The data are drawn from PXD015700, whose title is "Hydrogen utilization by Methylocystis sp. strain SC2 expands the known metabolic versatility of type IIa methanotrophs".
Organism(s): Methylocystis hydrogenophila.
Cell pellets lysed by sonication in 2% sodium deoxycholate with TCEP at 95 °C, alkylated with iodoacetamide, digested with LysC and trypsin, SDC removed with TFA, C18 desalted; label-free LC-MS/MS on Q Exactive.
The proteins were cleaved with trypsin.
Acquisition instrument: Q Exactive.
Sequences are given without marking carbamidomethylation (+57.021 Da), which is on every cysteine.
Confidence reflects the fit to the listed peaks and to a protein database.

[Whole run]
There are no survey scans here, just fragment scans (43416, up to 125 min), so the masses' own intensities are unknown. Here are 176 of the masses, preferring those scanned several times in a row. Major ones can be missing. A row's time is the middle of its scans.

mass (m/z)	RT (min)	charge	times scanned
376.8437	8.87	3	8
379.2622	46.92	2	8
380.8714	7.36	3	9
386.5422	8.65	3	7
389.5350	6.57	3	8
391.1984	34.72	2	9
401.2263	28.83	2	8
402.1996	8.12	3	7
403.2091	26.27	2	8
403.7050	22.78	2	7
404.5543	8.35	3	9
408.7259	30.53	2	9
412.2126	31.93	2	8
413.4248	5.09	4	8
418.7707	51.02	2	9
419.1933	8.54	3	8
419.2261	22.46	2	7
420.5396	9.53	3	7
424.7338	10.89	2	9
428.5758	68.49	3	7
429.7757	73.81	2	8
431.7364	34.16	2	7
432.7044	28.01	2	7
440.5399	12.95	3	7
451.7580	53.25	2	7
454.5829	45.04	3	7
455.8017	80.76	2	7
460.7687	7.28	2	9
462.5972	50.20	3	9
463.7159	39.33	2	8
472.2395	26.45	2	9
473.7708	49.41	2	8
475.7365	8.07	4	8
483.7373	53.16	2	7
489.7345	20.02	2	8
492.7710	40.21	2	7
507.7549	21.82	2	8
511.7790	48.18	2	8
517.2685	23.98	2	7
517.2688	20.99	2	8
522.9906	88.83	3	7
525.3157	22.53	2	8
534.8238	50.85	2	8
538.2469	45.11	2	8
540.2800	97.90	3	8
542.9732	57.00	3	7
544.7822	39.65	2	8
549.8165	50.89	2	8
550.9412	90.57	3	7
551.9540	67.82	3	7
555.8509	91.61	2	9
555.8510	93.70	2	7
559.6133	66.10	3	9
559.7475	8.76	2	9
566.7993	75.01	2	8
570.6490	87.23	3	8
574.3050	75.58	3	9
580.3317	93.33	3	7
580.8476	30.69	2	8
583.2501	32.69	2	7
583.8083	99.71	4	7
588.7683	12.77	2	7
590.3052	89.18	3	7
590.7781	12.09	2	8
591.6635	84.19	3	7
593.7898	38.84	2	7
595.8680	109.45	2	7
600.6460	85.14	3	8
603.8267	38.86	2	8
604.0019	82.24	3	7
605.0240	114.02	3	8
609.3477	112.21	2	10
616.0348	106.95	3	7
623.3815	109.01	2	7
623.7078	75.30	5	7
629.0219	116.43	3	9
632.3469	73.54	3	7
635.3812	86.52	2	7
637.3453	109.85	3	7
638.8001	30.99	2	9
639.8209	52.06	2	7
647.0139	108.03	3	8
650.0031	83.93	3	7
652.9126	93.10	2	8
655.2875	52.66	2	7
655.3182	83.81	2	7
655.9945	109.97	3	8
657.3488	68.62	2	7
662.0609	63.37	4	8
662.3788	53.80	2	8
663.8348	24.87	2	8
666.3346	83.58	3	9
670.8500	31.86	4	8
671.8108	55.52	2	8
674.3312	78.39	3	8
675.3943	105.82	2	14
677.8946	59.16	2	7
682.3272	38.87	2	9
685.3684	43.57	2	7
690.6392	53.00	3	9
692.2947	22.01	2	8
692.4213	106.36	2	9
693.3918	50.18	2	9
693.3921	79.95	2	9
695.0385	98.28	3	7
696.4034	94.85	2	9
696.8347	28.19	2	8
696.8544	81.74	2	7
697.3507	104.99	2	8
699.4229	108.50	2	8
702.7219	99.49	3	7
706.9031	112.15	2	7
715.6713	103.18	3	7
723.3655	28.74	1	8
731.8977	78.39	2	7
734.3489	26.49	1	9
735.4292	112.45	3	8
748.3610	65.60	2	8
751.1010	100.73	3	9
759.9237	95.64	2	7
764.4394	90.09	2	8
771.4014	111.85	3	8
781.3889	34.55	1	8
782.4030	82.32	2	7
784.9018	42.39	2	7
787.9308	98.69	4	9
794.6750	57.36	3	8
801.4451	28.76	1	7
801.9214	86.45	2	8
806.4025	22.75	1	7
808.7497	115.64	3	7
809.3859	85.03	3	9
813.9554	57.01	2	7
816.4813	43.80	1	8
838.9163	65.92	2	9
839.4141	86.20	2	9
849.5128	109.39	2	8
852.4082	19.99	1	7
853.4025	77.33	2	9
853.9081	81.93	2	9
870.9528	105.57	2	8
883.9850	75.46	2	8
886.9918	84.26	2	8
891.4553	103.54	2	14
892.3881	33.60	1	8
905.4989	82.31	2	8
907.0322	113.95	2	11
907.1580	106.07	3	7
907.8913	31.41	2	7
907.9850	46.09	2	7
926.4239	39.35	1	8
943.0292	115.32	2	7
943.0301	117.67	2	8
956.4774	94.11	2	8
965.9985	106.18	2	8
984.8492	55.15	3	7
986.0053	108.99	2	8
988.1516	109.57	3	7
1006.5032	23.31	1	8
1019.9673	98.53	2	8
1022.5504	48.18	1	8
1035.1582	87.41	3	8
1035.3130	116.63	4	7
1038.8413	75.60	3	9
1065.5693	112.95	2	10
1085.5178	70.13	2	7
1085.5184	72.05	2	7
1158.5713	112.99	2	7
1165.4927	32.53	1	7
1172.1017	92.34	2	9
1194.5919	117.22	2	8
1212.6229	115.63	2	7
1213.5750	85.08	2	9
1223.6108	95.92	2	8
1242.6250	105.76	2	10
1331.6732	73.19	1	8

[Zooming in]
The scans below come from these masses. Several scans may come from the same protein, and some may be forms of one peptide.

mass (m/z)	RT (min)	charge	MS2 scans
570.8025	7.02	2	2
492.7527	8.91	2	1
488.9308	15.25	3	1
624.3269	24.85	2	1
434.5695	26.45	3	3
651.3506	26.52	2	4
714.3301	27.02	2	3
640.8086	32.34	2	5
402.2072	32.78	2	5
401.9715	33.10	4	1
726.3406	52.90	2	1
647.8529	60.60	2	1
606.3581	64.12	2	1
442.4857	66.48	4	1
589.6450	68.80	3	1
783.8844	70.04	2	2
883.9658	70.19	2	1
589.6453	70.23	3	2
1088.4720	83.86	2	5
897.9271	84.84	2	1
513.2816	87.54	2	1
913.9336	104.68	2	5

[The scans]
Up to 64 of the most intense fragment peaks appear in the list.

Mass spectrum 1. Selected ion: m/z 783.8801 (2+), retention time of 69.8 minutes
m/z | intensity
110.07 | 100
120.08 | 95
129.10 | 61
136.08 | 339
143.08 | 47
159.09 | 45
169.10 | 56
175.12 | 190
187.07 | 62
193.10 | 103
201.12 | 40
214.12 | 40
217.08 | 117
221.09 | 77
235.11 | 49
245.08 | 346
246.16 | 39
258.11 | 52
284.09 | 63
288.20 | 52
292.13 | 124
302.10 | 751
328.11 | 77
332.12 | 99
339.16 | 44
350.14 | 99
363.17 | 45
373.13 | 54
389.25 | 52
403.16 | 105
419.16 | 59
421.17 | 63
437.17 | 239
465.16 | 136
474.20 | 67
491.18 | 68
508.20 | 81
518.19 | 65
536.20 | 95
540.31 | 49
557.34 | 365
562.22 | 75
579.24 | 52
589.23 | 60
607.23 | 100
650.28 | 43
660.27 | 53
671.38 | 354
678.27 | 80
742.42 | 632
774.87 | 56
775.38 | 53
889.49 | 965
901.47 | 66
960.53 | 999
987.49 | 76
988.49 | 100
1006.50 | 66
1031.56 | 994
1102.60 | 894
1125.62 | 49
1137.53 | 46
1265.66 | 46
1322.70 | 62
Top candidate: DEGYAAAFANPATIR, probability 99%
Protein: Molybdopterin converting factor subunit 1 (moaD, A0A3G8M6K0, Methylocystis rosea)
Peak assignments: 120.08 imm. F | 136.08 imm. Y | 143.08 internal-AA | 169.10 internal-PA | 175.12 y1 | 187.07 internal-EG | 193.10 internal-GY-CO | 214.12 internal-AAA | 217.08 a2 | 221.09 internal-GY | 235.11 internal-YA | 245.08 b2 | 284.09 b3-H2O | 288.20 y2 | 292.13 internal-GYA | 302.10 b3 | 332.12 internal-EGY-H2O | 350.14 internal-EGY | 363.17 internal-GYAA | 389.25 y3 | 421.17 internal-EGYA | 437.17 a4 | 465.16 b4 | 508.20 a5 | 518.19 b5-H2O | 536.20 b5 | 540.31 y5-NH3 | 557.34 y5 | 579.24 a6 | 589.23 b6-H2O | 607.23 b6 | 650.28 a7 | 660.27 b7-H2O | 671.38 y6 | 678.27 b7 | 742.42 y7 | 889.49 y8 | 960.53 y9 | 1031.56 y10 | 1102.60 y11 | 1265.66 y12 | 1322.70 y13

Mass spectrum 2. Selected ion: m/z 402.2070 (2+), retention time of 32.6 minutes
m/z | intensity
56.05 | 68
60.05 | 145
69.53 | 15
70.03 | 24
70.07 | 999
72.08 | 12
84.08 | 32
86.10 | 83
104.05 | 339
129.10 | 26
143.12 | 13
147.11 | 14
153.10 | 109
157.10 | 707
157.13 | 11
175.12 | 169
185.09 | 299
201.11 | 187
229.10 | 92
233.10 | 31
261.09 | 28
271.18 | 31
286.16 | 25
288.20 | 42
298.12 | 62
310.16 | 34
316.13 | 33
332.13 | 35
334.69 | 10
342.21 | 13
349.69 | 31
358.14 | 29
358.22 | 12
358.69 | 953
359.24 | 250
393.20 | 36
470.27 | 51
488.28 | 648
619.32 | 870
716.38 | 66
Top candidate: [Acetyl]-MSPSALR, probability 55%
Protein: DUF2946 domain-containing protein (EHO51_05770, A0A3G8M3Q2, Methylocystis rosea), if the peptide is right
Peak assignments: 60.05 imm. S | 70.07 imm. P | 86.10 imm. L/I | 104.05 imm. M | 175.12 y1 | 233.10 a2 | 261.09 b2 | 271.18 y2-NH3 | 288.20 y2 | 342.21 y3-NH3 | 358.14 b3 | 359.24 y3 | 393.20 precursor-H2O²⁺

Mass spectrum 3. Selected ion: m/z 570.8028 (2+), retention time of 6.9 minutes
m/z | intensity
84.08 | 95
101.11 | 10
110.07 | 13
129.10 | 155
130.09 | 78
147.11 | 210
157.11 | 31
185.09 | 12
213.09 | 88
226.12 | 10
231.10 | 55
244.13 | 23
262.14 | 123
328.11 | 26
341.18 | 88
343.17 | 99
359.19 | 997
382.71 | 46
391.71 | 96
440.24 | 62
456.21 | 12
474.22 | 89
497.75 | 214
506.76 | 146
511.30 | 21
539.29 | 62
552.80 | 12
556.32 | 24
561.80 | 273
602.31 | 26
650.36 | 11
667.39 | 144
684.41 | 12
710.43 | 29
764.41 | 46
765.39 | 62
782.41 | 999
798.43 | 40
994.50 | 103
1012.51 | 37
Top candidate: RGEPVKDPDK, probability 99%
Protein: Peptidyl-prolyl cis-trans isomerase (F7D13_15630, A0ABX6EN91, Methylocystis rosea)
Peak assignments: 84.08 imm. K-NH3 | 101.11 imm. K | 129.10 y1-H2O | 130.09 y1-NH3 | 147.11 y1 | 185.09 internal-DP-CO | 213.09 internal-DP | 244.13 y2-H2O | 262.14 y2 | 328.11 internal-DPD | 341.18 y3-H2O | 343.17 b3 | 359.19 y3 | 382.71 b7-H2O²⁺ | 391.71 b7²⁺ | 440.24 b8²⁺ | 456.21 y4-H2O | 474.22 y4 | 497.75 b9²⁺ | 511.30 a5 | 539.29 b5 | 561.80 precursor-H2O²⁺ | 602.31 y5 | 650.36 b6-NH3 | 667.39 b6 | 764.41 b7-H2O | 765.39 b7-NH3 | 782.41 b7 | 798.43 y7 | 994.50 b9

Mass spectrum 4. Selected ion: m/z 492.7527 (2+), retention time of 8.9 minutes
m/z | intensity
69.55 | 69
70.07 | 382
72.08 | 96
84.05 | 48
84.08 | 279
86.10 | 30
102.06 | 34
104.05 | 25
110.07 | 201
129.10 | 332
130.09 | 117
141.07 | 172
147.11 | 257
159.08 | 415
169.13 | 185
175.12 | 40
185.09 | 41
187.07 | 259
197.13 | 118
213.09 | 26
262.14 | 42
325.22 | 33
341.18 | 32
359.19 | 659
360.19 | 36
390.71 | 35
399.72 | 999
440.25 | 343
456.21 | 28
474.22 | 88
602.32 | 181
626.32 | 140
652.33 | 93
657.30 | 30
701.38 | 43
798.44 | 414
Relative to scan 3, this peptide measures about 156.10 Da lighter. The peaks in common include scan 3's y1, y2, y3, y4, y5 and y7. Shifted by that mass: that scan's b3 to 187.07 (b2 here), b7 to 626.32 (b6 here).
Top candidate: GEPVKDPDK, probability 99%
Protein: Peptidyl-prolyl cis-trans isomerase (F7D13_15630, A0ABX6EN91, Methylocystis rosea)
Peak assignments: 70.07 imm. P | 72.08 imm. V | 84.05 imm. E-H2O | 84.08 imm. K-NH3 | 102.06 imm. E | 129.10 y1-H2O | 130.09 y1-NH3 | 147.11 y1 | 159.08 a2 | 169.13 internal-PV-CO | 185.09 internal-DP-CO | 187.07 b2 | 197.13 internal-PV | 213.09 internal-DP | 262.14 y2 | 325.22 internal-PVK | 341.18 y3-H2O | 359.19 y3 | 390.71 y7-H2O²⁺ | 399.72 y7²⁺ | 440.25 internal-PVKD | 456.21 y4-H2O | 474.22 y4 | 602.32 y5 | 626.32 b6 | 652.33 internal-PVKDPD | 701.38 y6 | 798.44 y7

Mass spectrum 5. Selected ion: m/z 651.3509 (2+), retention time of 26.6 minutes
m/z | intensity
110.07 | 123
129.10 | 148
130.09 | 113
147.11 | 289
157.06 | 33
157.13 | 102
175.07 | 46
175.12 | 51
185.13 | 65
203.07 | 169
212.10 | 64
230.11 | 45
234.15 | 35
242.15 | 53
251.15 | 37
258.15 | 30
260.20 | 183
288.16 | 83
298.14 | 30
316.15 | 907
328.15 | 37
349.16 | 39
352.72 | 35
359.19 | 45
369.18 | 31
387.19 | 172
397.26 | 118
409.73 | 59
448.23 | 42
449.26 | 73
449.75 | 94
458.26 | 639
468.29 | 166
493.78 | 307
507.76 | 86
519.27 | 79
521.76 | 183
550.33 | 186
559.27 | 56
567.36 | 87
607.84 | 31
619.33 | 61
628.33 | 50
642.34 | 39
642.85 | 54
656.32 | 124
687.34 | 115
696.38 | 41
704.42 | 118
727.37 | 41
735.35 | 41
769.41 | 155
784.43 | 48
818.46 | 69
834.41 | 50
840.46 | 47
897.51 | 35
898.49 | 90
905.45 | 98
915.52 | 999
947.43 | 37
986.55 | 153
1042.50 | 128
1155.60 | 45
Top candidate: SDLAPNHVAHIK, probability 99%
Protein: Peptidyl-prolyl cis-trans isomerase (F7D13_15630, A0ABX6EN91, Methylocystis rosea)
Peak assignments: 110.07 imm. H | 129.10 y1-H2O | 130.09 y1-NH3 | 147.11 y1 | 157.13 internal-LA-CO | 175.07 a2 | 185.13 internal-LA | 203.07 b2 | 212.10 internal-PN | 251.15 internal-HI | 260.20 y2 | 288.16 a3 | 298.14 b3-H2O | 316.15 b3 | 349.16 internal-PNH | 352.72 y6²⁺ | 359.19 a4 | 369.18 b4-H2O | 387.19 b4 | 397.26 y3 | 409.73 y7²⁺ | 448.23 internal-PNHV | 449.75 y8-NH3²⁺ | 458.26 y8²⁺ | 468.29 y4 | 493.78 y9²⁺ | 519.27 internal-PNHVA | 521.76 b10²⁺ | 550.33 y10²⁺ | 567.36 y5 | 607.84 y11²⁺ | 642.34 precursor-H2O²⁺ | 642.85 precursor-NH3²⁺ | 656.32 internal-PNHVAH | 704.42 y6 | 735.35 b7 | 818.46 y7 | 834.41 b8 | 898.49 y8-NH3 | 905.45 b9 | 915.52 y8 | 986.55 y9 | 1042.50 b10 | 1155.60 b11

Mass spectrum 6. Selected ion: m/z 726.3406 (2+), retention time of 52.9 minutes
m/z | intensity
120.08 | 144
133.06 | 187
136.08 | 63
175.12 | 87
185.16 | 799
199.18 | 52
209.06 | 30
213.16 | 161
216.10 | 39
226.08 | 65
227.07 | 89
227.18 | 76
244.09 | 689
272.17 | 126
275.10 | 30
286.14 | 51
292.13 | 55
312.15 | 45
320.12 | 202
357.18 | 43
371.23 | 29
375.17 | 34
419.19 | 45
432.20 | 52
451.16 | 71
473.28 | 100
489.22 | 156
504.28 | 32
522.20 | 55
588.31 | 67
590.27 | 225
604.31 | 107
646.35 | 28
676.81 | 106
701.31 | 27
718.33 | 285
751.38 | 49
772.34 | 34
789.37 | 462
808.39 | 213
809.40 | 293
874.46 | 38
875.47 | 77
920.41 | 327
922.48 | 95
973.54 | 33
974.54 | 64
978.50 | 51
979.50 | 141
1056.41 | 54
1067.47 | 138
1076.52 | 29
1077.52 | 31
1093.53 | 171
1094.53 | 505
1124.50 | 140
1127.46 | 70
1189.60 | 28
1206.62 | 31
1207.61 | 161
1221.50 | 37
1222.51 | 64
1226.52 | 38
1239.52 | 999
Top candidate: VIDGFMAQTGCPR, probability 99%
Protein: Peptidyl-prolyl cis-trans isomerase (F7D13_15630, A0ABX6EN91, Methylocystis rosea)
Peak assignments: 120.08 imm. F | 175.12 y1 | 185.16 a2 | 213.16 b2 | 272.17 y2 | 286.14 internal-IDG | 320.12 internal-DGF | 432.20 y3 | 451.16 internal-DGFM | 489.22 y4 | 590.27 y5 | 676.81 y12²⁺ | 701.31 y6-NH3 | 718.33 y6 | 772.34 y7-NH3 | 789.37 y7 | 920.41 y8 | 1067.47 y9 | 1124.50 y10 | 1221.50 y11-H2O | 1222.51 y11-NH3 | 1239.52 y11

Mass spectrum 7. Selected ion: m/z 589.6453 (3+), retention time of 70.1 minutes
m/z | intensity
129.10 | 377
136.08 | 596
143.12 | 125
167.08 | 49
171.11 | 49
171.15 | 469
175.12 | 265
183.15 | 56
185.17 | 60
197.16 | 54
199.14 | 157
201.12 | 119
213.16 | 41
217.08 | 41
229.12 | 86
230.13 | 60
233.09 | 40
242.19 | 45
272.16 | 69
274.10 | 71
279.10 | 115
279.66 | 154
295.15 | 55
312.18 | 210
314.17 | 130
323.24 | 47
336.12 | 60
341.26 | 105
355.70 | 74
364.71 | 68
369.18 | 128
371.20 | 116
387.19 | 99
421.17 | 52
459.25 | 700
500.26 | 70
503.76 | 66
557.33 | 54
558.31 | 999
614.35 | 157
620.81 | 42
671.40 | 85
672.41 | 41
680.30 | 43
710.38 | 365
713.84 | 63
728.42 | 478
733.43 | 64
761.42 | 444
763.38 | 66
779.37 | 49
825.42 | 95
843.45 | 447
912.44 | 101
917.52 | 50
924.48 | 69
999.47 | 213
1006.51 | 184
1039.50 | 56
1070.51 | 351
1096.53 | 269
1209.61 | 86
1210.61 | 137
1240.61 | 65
Top candidate: KLVSEGFYDGIVFHR, probability 99%
Protein: Peptidyl-prolyl cis-trans isomerase (F7D13_15630, A0ABX6EN91, Methylocystis rosea)
Peak assignments: 136.08 imm. Y | 143.12 internal-GI-CO | 171.11 internal-GI | 175.12 y1 | 185.17 internal-LV-CO | 213.16 internal-LV | 217.08 internal-SE | 230.13 y3²⁺ | 242.19 b2 | 274.10 internal-SEG | 279.10 internal-YD | 279.66 y4²⁺ | 295.15 y2-NH3 | 312.18 y2 | 323.24 b3-H2O | 336.12 internal-YDG | 341.26 b3 | 364.71 y6²⁺ | 421.17 internal-SEGF | 459.25 y3 | 503.76 y8²⁺ | 557.33 b5 | 558.31 y4 | 614.35 b6 | 671.40 y5 | 713.84 y12²⁺ | 728.42 y6 | 733.43 a7 | 761.42 b7 | 763.38 y13²⁺ | 843.45 y7 | 924.48 b8 | 1006.51 y8 | 1096.53 b10 | 1209.61 b11 | 1210.61 y10

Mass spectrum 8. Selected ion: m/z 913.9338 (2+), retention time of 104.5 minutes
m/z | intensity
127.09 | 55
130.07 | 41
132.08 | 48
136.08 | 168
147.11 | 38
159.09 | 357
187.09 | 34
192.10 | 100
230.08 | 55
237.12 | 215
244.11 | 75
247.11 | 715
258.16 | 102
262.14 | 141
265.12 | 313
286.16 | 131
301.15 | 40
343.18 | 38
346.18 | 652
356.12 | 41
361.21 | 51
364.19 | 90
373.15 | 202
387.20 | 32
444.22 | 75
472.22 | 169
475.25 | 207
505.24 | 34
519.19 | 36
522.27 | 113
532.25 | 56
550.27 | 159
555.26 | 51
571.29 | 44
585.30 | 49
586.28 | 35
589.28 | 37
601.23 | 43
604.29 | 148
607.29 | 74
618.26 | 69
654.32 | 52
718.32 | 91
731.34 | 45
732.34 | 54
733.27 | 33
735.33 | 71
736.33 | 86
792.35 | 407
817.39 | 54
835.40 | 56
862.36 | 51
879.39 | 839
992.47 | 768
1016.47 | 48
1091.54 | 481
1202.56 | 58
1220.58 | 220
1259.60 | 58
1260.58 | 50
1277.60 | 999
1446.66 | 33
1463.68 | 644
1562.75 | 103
Top candidate: YTVWGEVISGMENVDK, probability 99%
Protein: Peptidyl-prolyl cis-trans isomerase (F7D13_15630, A0ABX6EN91, Methylocystis rosea)
Peak assignments: 136.08 imm. Y | 147.11 y1 | 159.09 imm. W | 237.12 a2 | 244.11 internal-WG | 247.11 b2-H2O | 262.14 y2 | 265.12 b2 | 343.18 internal-VWG | 346.18 b3-H2O | 361.21 y3 | 364.19 b3 | 373.15 internal-WGE | 387.20 internal-TVW | 444.22 internal-TVWG | 472.22 internal-VWGE | 475.25 y4 | 522.27 a4 | 550.27 b4 | 586.28 y5-H2O | 589.28 b5-H2O | 604.29 y5 | 607.29 b5 | 718.32 b6-H2O | 732.34 y13²⁺ | 735.33 y6 | 736.33 b6 | 792.35 y7 | 817.39 b7-H2O | 835.40 b7 | 862.36 y8-NH3 | 879.39 y8 | 992.47 y9 | 1091.54 y10 | 1202.56 y11-H2O | 1220.58 y11 | 1259.60 y12-H2O | 1260.58 y12-NH3 | 1277.60 y12 | 1446.66 y13-NH3 | 1463.68 y13 | 1562.75 y14

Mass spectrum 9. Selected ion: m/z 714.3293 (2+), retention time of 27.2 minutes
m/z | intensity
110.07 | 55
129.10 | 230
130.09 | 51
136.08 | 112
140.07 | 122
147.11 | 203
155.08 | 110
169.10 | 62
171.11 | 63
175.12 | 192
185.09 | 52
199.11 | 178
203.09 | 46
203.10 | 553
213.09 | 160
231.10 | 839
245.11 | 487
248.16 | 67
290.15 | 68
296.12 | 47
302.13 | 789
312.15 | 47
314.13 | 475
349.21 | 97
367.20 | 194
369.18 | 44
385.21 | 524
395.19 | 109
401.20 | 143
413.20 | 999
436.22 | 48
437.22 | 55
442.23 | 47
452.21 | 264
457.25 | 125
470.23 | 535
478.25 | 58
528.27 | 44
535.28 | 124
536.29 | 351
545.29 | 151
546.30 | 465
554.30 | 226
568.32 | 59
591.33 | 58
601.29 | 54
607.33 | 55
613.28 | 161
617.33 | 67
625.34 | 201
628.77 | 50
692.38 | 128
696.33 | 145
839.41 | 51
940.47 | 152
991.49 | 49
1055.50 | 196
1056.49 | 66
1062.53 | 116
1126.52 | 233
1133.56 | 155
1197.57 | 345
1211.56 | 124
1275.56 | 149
Top candidate: TEAADTM[Oxidation]TLETTK, probability 99%
Protein: Peptidyl-prolyl cis-trans isomerase (F7D13_15630, A0ABX6EN91, Methylocystis rosea)
Peak assignments: 129.10 y1-H2O | 130.09 y1-NH3 | 147.11 y1 | 203.10 a2 | 213.09 b2-H2O | 231.10 b2 | 248.16 y2 | 302.13 b3 | 349.21 y3 | 478.25 y4 | 591.33 y5 | 692.38 y6 | 839.41 y7 | 940.47 y8 | 1055.50 y9 | 1062.53 y10-CH4SO | 1126.52 y10 | 1197.57 y11

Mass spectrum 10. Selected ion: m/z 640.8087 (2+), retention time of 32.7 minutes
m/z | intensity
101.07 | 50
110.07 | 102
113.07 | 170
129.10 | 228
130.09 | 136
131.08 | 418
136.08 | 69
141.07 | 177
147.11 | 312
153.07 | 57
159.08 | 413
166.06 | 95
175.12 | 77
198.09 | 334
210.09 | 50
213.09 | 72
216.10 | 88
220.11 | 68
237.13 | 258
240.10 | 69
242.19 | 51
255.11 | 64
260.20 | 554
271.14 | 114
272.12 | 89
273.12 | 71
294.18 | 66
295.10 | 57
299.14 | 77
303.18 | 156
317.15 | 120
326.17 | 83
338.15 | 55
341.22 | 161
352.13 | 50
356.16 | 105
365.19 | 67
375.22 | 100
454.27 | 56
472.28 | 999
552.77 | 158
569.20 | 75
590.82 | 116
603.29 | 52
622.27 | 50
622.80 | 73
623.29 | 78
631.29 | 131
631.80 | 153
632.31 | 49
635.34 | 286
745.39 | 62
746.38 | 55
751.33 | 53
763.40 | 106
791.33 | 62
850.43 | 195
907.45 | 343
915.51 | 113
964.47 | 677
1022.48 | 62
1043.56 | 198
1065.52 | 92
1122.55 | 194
Top candidate: GTGTGGSQYPDLK, probability 99%
Protein: Peptidyl-prolyl cis-trans isomerase (F7D13_15630, A0ABX6EN91, Methylocystis rosea)
Peak assignments: 101.07 imm. Q | 129.10 y1-H2O | 130.09 y1-NH3 | 131.08 a2 | 136.08 imm. Y | 141.07 b2-H2O | 147.11 y1 | 159.08 b2 | 198.09 b3-H2O | 213.09 internal-PD | 216.10 b3 | 242.19 y2-H2O | 255.11 internal-GSQ-H2O | 260.20 y2 | 273.12 internal-GSQ | 299.14 b4-H2O | 317.15 b4 | 326.17 internal-PDL | 356.16 b5-H2O | 375.22 y3 | 454.27 y4-H2O | 472.28 y4 | 552.77 y11-H2O²⁺ | 603.29 y12-H2O²⁺ | 635.34 y5 | 745.39 y6-H2O | 746.38 y6-NH3 | 763.40 y6 | 791.33 b9-H2O | 850.43 y7 | 907.45 y8 | 964.47 y9 | 1065.52 y10 | 1122.55 y11

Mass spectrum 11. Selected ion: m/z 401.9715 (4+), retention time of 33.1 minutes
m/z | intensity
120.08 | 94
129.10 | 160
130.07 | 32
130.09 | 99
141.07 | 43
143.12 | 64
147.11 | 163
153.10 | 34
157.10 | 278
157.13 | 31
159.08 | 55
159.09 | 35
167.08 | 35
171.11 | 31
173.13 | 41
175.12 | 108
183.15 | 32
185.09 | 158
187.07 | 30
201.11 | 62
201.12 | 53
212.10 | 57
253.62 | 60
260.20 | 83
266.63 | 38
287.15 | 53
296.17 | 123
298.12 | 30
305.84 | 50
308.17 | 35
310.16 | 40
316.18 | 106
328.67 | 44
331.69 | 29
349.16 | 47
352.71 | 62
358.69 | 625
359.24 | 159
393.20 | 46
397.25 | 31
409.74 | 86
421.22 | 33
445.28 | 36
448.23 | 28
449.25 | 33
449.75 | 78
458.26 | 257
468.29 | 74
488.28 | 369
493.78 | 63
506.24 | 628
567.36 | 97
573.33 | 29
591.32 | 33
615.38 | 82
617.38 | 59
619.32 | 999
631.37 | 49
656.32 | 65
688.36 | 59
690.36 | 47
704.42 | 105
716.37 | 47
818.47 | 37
Relative to scan 5, the neutral mass is about 303.17 Da heavier. Recurring here: scan 5's y4, y5, y6, y6²⁺, y7, y7²⁺, y8²⁺ and y9²⁺. Moved by the same mass: scan 5's b2 to 506.24 (b4 here), b3 to 619.32 (b5 here), b4 to 690.36 (b6 here).
Top candidate: FRSDLAPNHVAHIK, probability 99%
Protein: Peptidyl-prolyl cis-trans isomerase (F7D13_15630, A0ABX6EN91, Methylocystis rosea)
Peak assignments: 120.08 imm. F | 129.10 y1-H2O | 130.09 y1-NH3 | 143.12 internal-VA-CO | 147.11 y1 | 171.11 internal-VA | 212.10 internal-PN | 253.62 b4²⁺ | 260.20 y2 | 287.15 b2-NH3 | 305.84 y8³⁺ | 308.17 internal-HVA | 310.16 b5²⁺ | 352.71 y6²⁺ | 397.25 y3 | 409.74 y7²⁺ | 448.23 internal-PNHV | 449.75 y8-NH3²⁺ | 458.26 y8²⁺ | 468.29 y4 | 493.78 y9²⁺ | 506.24 b4 | 567.36 y5 | 591.32 a5 | 619.32 b5 | 690.36 b6 | 704.42 y6 | 818.47 y7

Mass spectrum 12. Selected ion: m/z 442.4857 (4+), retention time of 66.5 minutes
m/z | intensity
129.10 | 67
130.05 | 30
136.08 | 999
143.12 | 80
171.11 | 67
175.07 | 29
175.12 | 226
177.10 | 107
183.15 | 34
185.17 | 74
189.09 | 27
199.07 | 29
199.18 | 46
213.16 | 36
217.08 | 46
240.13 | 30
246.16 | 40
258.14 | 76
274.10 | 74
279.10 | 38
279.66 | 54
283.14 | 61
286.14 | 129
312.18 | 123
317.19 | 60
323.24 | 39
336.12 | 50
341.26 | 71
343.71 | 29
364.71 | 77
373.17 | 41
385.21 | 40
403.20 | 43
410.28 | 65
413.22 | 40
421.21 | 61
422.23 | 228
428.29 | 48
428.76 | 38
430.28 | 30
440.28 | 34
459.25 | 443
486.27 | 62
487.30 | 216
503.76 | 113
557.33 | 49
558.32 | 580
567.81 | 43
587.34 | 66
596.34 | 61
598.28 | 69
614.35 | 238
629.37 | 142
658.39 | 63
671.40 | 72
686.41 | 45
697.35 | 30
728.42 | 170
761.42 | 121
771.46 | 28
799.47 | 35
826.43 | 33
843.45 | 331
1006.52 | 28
Same neutral mass as scan 7, in a different charge state, but 4 min earlier. The peaks in common include scan 7's y4, y4²⁺, y5, y6, y6²⁺, y7, y8 and y8²⁺.
Top candidate: KLVSEGFYDGIVFHR, probability 99%
Protein: Peptidyl-prolyl cis-trans isomerase (F7D13_15630, A0ABX6EN91, Methylocystis rosea)
Peak assignments: 136.08 imm. Y | 143.12 internal-GI-CO | 171.11 internal-GI | 175.12 y1 | 185.17 internal-LV-CO | 189.09 internal-SE-CO | 199.07 internal-SE-H2O | 213.16 internal-LV | 217.08 internal-SE | 274.10 internal-SEG | 279.10 internal-YD | 279.66 y4²⁺ | 286.14 internal-DGI | 312.18 y2 | 323.24 b3-H2O | 336.12 internal-YDG | 341.26 b3 | 364.71 y6²⁺ | 373.17 internal-VSEG | 385.21 internal-DGIV | 410.28 b4-H2O | 413.22 y7-H2O²⁺ | 422.23 y7²⁺ | 428.29 b4 | 459.25 y3 | 503.76 y8²⁺ | 557.33 b5 | 558.32 y4 | 596.34 b6-H2O | 614.35 b6 | 671.40 y5 | 728.42 y6 | 761.42 b7 | 843.45 y7 | 1006.52 y8

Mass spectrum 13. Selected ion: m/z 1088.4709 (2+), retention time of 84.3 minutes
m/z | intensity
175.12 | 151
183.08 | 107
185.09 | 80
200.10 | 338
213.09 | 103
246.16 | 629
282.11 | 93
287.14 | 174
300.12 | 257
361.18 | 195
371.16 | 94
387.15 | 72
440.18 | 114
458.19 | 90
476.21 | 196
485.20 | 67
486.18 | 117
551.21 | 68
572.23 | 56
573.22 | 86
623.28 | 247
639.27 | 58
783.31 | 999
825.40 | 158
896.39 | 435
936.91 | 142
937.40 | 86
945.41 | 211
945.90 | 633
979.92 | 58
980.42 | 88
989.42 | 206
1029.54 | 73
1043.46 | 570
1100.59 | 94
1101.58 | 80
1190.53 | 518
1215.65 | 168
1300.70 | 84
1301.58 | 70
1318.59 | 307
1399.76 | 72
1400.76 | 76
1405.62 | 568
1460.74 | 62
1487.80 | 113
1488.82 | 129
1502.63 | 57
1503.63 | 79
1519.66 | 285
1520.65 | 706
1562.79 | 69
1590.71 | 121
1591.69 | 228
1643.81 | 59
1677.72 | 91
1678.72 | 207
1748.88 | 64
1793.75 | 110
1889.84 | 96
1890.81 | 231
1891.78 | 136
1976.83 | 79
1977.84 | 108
Top candidate: AQSPDSANSQFFICFDDAR, probability 99%
Protein: Peptidyl-prolyl cis-trans isomerase (F7D13_15630, A0ABX6EN91, Methylocystis rosea)
Peak assignments: 175.12 y1 | 183.08 b2-NH3 | 185.09 internal-SP | 200.10 b2 | 213.09 internal-PD | 246.16 y2 | 282.11 internal-SPD-H2O | 287.14 b3 | 300.12 internal-SPD | 361.18 y3 | 371.16 internal-PDSA | 387.15 internal-SPDS | 476.21 y4 | 485.20 internal-PDSAN | 572.23 internal-PDSANS | 623.28 y5 | 639.27 b7-H2O | 783.31 y6 | 896.39 y7 | 945.41 y16²⁺ | 979.92 y17-H2O²⁺ | 980.42 y17-NH3²⁺ | 1043.46 y8 | 1190.53 y9 | 1318.59 y10 | 1405.62 y11 | 1502.63 y12-NH3 | 1503.63 y12-NH3+i | 1519.66 y12 | 1590.71 y13 | 1976.83 y17 | 1977.84 y17+i

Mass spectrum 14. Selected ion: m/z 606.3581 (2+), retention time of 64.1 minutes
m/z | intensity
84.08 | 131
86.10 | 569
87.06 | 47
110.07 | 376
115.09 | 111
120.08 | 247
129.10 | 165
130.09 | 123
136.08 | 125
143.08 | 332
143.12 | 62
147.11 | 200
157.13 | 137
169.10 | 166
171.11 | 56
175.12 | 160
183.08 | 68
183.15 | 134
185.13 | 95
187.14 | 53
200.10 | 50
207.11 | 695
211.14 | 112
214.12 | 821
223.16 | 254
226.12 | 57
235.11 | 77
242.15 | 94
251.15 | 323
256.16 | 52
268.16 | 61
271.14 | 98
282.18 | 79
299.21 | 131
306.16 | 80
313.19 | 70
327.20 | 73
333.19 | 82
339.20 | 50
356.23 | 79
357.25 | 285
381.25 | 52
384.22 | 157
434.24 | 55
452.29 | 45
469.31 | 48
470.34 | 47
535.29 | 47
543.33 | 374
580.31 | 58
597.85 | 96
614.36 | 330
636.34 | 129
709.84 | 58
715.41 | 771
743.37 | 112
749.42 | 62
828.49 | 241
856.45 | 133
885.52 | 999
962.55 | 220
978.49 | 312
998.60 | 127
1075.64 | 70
Top candidate: AAALGLTAPISAR, probability 99%
Protein: DUF58 domain-containing protein (F7D13_00500, A0ABX6EM84, Methylocystis rosea)
Peak assignments: 86.10 imm. L/I | 115.09 a2 | 143.08 b2 | 143.12 internal-LG-CO | 157.13 internal-AL-CO | 169.10 internal-AP | 171.11 internal-LG | 175.12 y1 | 183.15 internal-PI-CO | 185.13 internal-AL | 211.14 internal-PI | 214.12 b3 | 242.15 internal-ALG | 256.16 internal-AAL | 282.18 internal-API | 299.21 a4 | 313.19 internal-AALG | 327.20 b4 | 333.19 y3 | 356.23 a5 | 384.22 b5 | 543.33 y5 | 597.85 precursor-NH3²⁺ | 614.36 y6 | 715.41 y7 | 828.49 y8 | 885.52 y9 | 998.60 y10

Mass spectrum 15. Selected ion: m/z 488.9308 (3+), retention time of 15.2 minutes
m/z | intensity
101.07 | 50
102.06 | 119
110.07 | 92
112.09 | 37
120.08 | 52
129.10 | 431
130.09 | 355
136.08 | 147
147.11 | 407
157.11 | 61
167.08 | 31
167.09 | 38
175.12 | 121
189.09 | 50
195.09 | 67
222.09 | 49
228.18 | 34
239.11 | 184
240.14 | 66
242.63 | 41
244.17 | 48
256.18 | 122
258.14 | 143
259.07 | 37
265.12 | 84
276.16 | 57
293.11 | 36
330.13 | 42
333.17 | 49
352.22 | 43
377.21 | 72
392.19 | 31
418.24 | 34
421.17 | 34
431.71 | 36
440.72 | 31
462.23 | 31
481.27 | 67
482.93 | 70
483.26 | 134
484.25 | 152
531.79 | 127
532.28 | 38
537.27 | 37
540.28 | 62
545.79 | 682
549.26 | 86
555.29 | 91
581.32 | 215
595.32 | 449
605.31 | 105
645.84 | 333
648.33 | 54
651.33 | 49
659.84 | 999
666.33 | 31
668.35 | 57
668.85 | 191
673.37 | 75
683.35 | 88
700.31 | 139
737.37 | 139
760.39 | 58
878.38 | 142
Top candidate: RVPPPREEEVEK, probability 99%
Protein: Ferredoxin (EHO51_09710, A0A3G8M4V4, Methylocystis rosea)
Peak assignments: 102.06 imm. E | 112.09 imm. R-NH3 | 120.08 b2-NH3²⁺ | 129.10 y1-H2O | 130.09 y1-NH3 | 147.11 y1 | 228.18 a2 | 256.18 b2 | 258.14 y2-H2O | 276.16 y2 | 352.22 b6²⁺ | 481.27 b8²⁺ | 482.93 precursor-H2O³⁺ | 537.27 b9-NH3²⁺ | 545.79 b9²⁺ | 595.32 b10²⁺ | 605.31 y10²⁺ | 645.84 y11-H2O²⁺ | 651.33 b11-NH3²⁺ | 659.84 b11²⁺

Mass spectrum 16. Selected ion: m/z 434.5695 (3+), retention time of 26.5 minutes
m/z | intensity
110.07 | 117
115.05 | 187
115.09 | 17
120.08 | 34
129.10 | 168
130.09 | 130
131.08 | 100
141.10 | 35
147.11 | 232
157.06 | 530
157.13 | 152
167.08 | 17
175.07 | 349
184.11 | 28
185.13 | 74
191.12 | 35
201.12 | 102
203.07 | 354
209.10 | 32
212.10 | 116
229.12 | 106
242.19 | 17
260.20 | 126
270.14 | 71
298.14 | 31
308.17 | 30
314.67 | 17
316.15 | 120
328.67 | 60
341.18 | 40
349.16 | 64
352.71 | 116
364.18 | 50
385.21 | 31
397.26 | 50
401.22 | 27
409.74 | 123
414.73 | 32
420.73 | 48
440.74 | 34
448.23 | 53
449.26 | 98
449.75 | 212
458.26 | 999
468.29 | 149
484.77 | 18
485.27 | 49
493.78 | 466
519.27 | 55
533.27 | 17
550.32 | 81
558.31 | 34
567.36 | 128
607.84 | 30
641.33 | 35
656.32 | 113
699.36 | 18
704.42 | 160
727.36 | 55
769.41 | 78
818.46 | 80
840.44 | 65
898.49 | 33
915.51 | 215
The same neutral mass as scan 5, at another charge and at about the same time. Recurring here: that scan's y6²⁺, y7, y7²⁺, y8, y8²⁺, y9²⁺, y10²⁺ and y11²⁺.
Top candidate: SDLAPNHVAHIK, probability 99%
Protein: Peptidyl-prolyl cis-trans isomerase (F7D13_15630, A0ABX6EN91, Methylocystis rosea)
Peak assignments: 110.07 imm. H | 129.10 y1-H2O | 130.09 y1-NH3 | 147.11 y1 | 157.13 internal-LA-CO | 175.07 a2 | 184.11 internal-PN-CO | 185.13 internal-LA | 201.12 internal-DL-CO | 203.07 b2 | 209.10 internal-AH | 212.10 internal-PN | 229.12 internal-DL | 242.19 y2-H2O | 260.20 y2 | 298.14 b3-H2O | 308.17 internal-HVA | 316.15 b3 | 349.16 internal-PNH | 352.71 y6²⁺ | 397.26 y3 | 401.22 y7-NH3²⁺ | 409.74 y7²⁺ | 448.23 internal-PNHV | 449.75 y8-NH3²⁺ | 458.26 y8²⁺ | 468.29 y4 | 485.27 y9-NH3²⁺ | 493.78 y9²⁺ | 519.27 internal-PNHVA | 550.32 y10²⁺ | 567.36 y5 | 607.84 y11²⁺ | 656.32 internal-PNHVAH | 704.42 y6 | 818.46 y7 | 898.49 y8-NH3 | 915.51 y8

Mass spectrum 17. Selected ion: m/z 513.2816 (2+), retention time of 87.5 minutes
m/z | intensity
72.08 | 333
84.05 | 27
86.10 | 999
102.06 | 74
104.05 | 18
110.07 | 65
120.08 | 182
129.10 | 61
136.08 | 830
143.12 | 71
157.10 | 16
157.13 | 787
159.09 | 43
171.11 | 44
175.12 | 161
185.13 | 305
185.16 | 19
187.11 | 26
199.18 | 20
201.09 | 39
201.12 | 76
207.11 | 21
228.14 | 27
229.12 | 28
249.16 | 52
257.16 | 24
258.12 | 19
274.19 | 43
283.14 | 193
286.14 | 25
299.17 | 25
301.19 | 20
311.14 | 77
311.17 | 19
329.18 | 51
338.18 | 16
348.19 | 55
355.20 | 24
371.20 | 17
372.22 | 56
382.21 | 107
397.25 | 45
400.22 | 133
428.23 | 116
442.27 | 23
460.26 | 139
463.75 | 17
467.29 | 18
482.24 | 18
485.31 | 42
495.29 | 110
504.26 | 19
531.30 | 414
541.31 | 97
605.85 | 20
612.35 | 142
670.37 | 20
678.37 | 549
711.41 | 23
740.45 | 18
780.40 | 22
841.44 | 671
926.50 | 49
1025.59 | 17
Top candidate: ALYFAWVR, probability 99%
Protein: Molybdopterin converting factor subunit 1 (moaD, A0A3G8M6K0, Methylocystis rosea)
Peak assignments: 72.08 imm. V | 86.10 imm. L/I | 120.08 imm. F | 136.08 imm. Y | 157.13 a2 | 159.09 imm. W | 175.12 y1 | 185.13 b2 | 257.16 y2-NH3 | 258.12 internal-AW | 274.19 y2 | 283.14 internal-YF-CO | 311.14 internal-YF | 348.19 b3 | 460.26 y3 | 504.26 internal-FAWV | 531.30 y4 | 678.37 y5 | 841.44 y6

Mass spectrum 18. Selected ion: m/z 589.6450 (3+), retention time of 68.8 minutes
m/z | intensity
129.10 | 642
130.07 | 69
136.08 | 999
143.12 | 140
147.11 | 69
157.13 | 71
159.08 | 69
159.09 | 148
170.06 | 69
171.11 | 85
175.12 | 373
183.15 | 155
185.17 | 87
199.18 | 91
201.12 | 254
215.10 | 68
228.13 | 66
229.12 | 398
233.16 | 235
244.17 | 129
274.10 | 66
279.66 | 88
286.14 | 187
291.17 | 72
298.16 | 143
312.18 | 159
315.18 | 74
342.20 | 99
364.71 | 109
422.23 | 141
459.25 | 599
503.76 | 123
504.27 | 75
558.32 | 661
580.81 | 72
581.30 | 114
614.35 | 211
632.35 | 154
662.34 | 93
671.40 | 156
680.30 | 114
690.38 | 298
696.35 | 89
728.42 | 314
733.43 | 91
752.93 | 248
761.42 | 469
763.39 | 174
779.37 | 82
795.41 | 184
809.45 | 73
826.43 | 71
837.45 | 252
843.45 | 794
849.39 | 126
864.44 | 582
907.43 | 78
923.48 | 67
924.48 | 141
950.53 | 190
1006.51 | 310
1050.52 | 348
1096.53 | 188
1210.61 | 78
The same neutral mass as scan 12, in a different charge state, but 2 min later. The peaks in common include scan 12's y4²⁺, y5, y6, y6²⁺, y7, y7²⁺, y8 and y8²⁺.
Top candidate: KLVSEGFYDGIVFHR, probability 99%
Protein: Peptidyl-prolyl cis-trans isomerase (F7D13_15630, A0ABX6EN91, Methylocystis rosea)
Peak assignments: 136.08 imm. Y | 143.12 internal-GI-CO | 171.11 internal-GI | 175.12 y1 | 274.10 internal-SEG | 279.66 y4²⁺ | 286.14 internal-DGI | 312.18 y2 | 364.71 y6²⁺ | 422.23 y7²⁺ | 459.25 y3 | 503.76 y8²⁺ | 558.32 y4 | 614.35 b6 | 671.40 y5 | 728.42 y6 | 733.43 a7 | 761.42 b7 | 826.43 y7-NH3 | 843.45 y7 | 924.48 b8 | 1006.51 y8 | 1096.53 b10 | 1210.61 y10

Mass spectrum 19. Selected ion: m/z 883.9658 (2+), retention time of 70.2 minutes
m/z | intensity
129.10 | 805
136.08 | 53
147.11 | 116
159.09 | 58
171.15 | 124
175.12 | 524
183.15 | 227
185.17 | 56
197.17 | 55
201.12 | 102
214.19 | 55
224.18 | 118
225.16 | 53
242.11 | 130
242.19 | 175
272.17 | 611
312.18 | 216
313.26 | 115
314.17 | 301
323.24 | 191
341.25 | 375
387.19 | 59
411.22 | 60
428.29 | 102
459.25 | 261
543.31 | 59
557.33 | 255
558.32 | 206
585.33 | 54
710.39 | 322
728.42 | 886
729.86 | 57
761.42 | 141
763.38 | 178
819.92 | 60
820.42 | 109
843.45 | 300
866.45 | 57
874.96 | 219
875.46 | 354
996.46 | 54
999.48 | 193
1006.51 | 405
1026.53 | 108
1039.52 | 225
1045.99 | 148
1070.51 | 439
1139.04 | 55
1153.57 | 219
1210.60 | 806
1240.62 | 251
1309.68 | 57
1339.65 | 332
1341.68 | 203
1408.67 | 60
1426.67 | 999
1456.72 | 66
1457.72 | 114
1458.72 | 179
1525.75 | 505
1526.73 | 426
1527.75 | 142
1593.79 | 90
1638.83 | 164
The same neutral mass as scan 7, at another charge and at about the same time. Recurring here: that scan's y2, y3, y4, y6, y7, y8, y10 and y13²⁺.
Top candidate: KLVSEGFYDGIVFHR, probability 99%
Protein: Peptidyl-prolyl cis-trans isomerase (F7D13_15630, A0ABX6EN91, Methylocystis rosea)
Peak assignments: 136.08 imm. Y | 175.12 y1 | 214.19 a2 | 224.18 b2-H2O | 225.16 b2-NH3 | 242.19 b2 | 312.18 y2 | 313.26 a3 | 323.24 b3-H2O | 341.25 b3 | 428.29 b4 | 459.25 y3 | 557.33 b5 | 558.32 y4 | 728.42 y6 | 761.42 b7 | 763.38 y13²⁺ | 819.92 y14²⁺ | 820.42 y14²⁺+i | 843.45 y7 | 874.96 precursor-H2O²⁺ | 875.46 precursor-NH3²⁺ | 1006.51 y8 | 1039.52 b9 | 1153.57 y9 | 1210.60 y10 | 1339.65 y11 | 1408.67 y12-H2O | 1426.67 y12 | 1525.75 y13 | 1638.83 y14

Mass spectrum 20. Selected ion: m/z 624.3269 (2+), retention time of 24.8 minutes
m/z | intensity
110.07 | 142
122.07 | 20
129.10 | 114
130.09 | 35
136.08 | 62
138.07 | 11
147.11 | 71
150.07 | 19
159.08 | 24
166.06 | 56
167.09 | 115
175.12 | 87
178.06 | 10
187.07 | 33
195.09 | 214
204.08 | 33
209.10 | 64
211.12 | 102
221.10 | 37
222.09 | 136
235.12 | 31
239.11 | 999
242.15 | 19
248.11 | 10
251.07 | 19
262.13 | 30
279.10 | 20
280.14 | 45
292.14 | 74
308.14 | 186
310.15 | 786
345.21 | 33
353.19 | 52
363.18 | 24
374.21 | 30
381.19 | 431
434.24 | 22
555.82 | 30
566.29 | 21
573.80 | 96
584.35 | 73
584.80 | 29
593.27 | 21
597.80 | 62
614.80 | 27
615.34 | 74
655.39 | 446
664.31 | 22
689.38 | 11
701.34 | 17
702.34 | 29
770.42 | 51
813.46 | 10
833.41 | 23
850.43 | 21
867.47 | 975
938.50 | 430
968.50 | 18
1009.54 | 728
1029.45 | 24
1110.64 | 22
Top candidate: THAAPDAPIGAAR, probability 99%
Protein: Molybdopterin converting factor subunit 1 (moaD, A0A3G8M6K0, Methylocystis rosea)
Peak assignments: 110.07 imm. H | 159.08 internal-DA-CO | 175.12 y1 | 187.07 internal-DA | 209.10 internal-HA | 211.12 a2 | 221.10 b2-H2O | 239.11 b2 | 242.15 internal-IGA | 280.14 internal-HAA | 292.14 b3-H2O | 310.15 b3 | 353.19 a4 | 363.18 b4-H2O | 374.21 y4 | 381.19 b4 | 434.24 y9²⁺ | 573.80 y12²⁺ | 584.35 y6 | 593.27 b6 | 655.39 y7 | 664.31 b7 | 770.42 y8 | 867.47 y9 | 938.50 y10 | 1009.54 y11

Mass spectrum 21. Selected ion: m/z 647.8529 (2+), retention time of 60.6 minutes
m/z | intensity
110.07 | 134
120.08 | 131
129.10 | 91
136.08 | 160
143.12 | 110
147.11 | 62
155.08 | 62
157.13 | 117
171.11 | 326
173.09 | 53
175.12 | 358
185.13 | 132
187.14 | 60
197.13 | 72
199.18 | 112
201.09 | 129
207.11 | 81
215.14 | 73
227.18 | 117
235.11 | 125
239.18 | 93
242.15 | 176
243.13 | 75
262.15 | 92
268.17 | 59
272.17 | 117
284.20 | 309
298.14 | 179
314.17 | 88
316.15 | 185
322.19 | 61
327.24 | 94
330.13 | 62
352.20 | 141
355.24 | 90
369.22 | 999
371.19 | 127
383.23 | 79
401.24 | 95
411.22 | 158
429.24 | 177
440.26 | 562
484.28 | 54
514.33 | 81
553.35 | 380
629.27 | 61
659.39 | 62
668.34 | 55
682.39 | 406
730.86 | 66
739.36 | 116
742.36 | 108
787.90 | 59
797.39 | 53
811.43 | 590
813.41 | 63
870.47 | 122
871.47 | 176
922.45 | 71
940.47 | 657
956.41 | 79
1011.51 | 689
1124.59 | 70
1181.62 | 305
Top candidate: IGLAEEEIAPPR, probability 99%
Protein: Molybdopterin converting factor subunit 1 (moaD, A0A3G8M6K0, Methylocystis rosea)
Peak assignments: 143.12 a2 | 157.13 internal-LA-CO | 171.11 b2 | 173.09 internal-AE-CO | 175.12 y1 | 185.13 internal-LA | 201.09 internal-AE | 215.14 internal-EI-CO | 242.15 internal-GLA | 243.13 internal-EI | 272.17 y2 | 284.20 b3 | 314.17 internal-LAE | 327.24 a4 | 330.13 internal-AEE | 352.20 y3-NH3 | 355.24 b4 | 369.22 y3 | 371.19 internal-GLAE | 411.22 internal-EIAP | 440.26 y4 | 484.28 b5 | 553.35 y5 | 682.39 y6 | 742.36 b7 | 811.43 y7 | 940.47 y8 | 1011.51 y9 | 1124.59 y10 | 1181.62 y11

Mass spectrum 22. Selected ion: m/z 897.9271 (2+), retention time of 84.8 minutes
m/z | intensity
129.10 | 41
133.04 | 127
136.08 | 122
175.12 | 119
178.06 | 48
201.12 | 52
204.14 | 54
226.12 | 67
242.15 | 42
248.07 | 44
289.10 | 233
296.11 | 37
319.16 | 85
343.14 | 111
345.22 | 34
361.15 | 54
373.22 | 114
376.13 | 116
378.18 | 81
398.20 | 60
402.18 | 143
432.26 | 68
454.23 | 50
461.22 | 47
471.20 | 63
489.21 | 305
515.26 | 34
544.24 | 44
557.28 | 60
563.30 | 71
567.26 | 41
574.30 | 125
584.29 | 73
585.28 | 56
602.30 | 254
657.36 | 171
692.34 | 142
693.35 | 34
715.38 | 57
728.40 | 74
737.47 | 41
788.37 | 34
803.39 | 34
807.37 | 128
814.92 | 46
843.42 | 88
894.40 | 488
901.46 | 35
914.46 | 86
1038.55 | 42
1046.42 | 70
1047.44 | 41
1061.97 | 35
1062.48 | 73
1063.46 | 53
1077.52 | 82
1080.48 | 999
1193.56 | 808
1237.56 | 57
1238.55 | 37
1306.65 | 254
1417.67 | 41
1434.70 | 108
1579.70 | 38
Top candidate: LSCQIIWSDEMSGLR, probability 99%
Protein: Ferredoxin (EHO51_09710, A0A3G8M4V4, Methylocystis rosea)
Peak assignments: 133.04 imm. C(cam) | 175.12 y1 | 201.12 b2 | 242.15 internal-QI | 248.07 internal-SC | 289.10 internal-CQ | 343.14 b3-H2O | 345.22 y3 | 361.15 b3 | 376.13 internal-SCQ | 402.18 internal-CQI | 432.26 y4 | 461.22 a4 | 471.20 b4-H2O | 489.21 b4 | 515.26 internal-CQII | 563.30 y5 | 574.30 a5 | 584.29 b5-H2O | 602.30 b5 | 692.34 y6 | 715.38 b6 | 807.37 y7 | 894.40 y8 | 901.46 b7 | 1062.48 y9-H2O | 1063.46 y9-NH3 | 1080.48 y9 | 1193.56 y10 | 1306.65 y11 | 1417.67 y12-NH3 | 1434.70 y12

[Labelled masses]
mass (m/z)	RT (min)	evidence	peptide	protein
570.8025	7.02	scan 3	RGEPVKDPDK	Peptidyl-prolyl cis-trans isomerase (A0ABX6EN91)
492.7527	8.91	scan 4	GEPVKDPDK	Peptidyl-prolyl cis-trans isomerase (A0ABX6EN91)
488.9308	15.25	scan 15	RVPPPREEEVEK	Ferredoxin (A0A3G8M4V4)
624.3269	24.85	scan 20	THAAPDAPIGAAR	moaD
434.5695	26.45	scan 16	SDLAPNHVAHIK	Peptidyl-prolyl cis-trans isomerase (A0ABX6EN91)
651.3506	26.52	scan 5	SDLAPNHVAHIK	Peptidyl-prolyl cis-trans isomerase (A0ABX6EN91)
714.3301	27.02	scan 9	TEAADTM[Oxidation]TLETTK	Peptidyl-prolyl cis-trans isomerase (A0ABX6EN91)
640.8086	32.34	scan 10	GTGTGGSQYPDLK	Peptidyl-prolyl cis-trans isomerase (A0ABX6EN91)
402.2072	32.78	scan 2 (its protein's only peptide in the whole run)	[Acetyl]-MSPSALR (uncertain)	DUF2946 domain-containing protein (A0A3G8M3Q2), if the peptide is right (rests on one peptide)
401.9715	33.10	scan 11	FRSDLAPNHVAHIK	Peptidyl-prolyl cis-trans isomerase (A0ABX6EN91)
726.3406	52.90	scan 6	VIDGFMAQTGCPR	Peptidyl-prolyl cis-trans isomerase (A0ABX6EN91)
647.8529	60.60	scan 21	IGLAEEEIAPPR	moaD
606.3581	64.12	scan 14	AAALGLTAPISAR	DUF58 domain-containing protein (A0ABX6EM84)
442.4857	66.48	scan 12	KLVSEGFYDGIVFHR	Peptidyl-prolyl cis-trans isomerase (A0ABX6EN91)
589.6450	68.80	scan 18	KLVSEGFYDGIVFHR	Peptidyl-prolyl cis-trans isomerase (A0ABX6EN91)
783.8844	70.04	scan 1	DEGYAAAFANPATIR	moaD
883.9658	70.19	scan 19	KLVSEGFYDGIVFHR	Peptidyl-prolyl cis-trans isomerase (A0ABX6EN91)
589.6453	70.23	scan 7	KLVSEGFYDGIVFHR	Peptidyl-prolyl cis-trans isomerase (A0ABX6EN91)
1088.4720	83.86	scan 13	AQSPDSANSQFFICFDDAR	Peptidyl-prolyl cis-trans isomerase (A0ABX6EN91)
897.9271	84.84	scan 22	LSCQIIWSDEMSGLR	Ferredoxin (A0A3G8M4V4)
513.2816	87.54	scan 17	ALYFAWVR	moaD
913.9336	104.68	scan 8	YTVWGEVISGMENVDK	Peptidyl-prolyl cis-trans isomerase (A0ABX6EN91)

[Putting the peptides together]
- Scans 1, 17, 20 and 21: 4 peptides of Molybdopterin converting factor subunit 1 (moaD, A0A3G8M6K0, Methylocystis rosea). These scans cover residues 3-10, 13-24, 40-54 and 60-72 of its 83 residues.
- Scans 3, 4, 5, 6, 7, 8, 9, 10, 11, 12, 13, 16, 18 and 19: 10 peptides of Peptidyl-prolyl cis-trans isomerase (F7D13_15630, A0ABX6EN91, Methylocystis rosea). These scans cover residues 2-14, 21-75, 93-111, 117-132 and 135-144 of its 151 residues.
- Scans 15 and 22: 2 peptides of Ferredoxin (EHO51_09710, A0A3G8M4V4, Methylocystis rosea). These scans cover residues 78-89 and 102-116 of its 123 residues.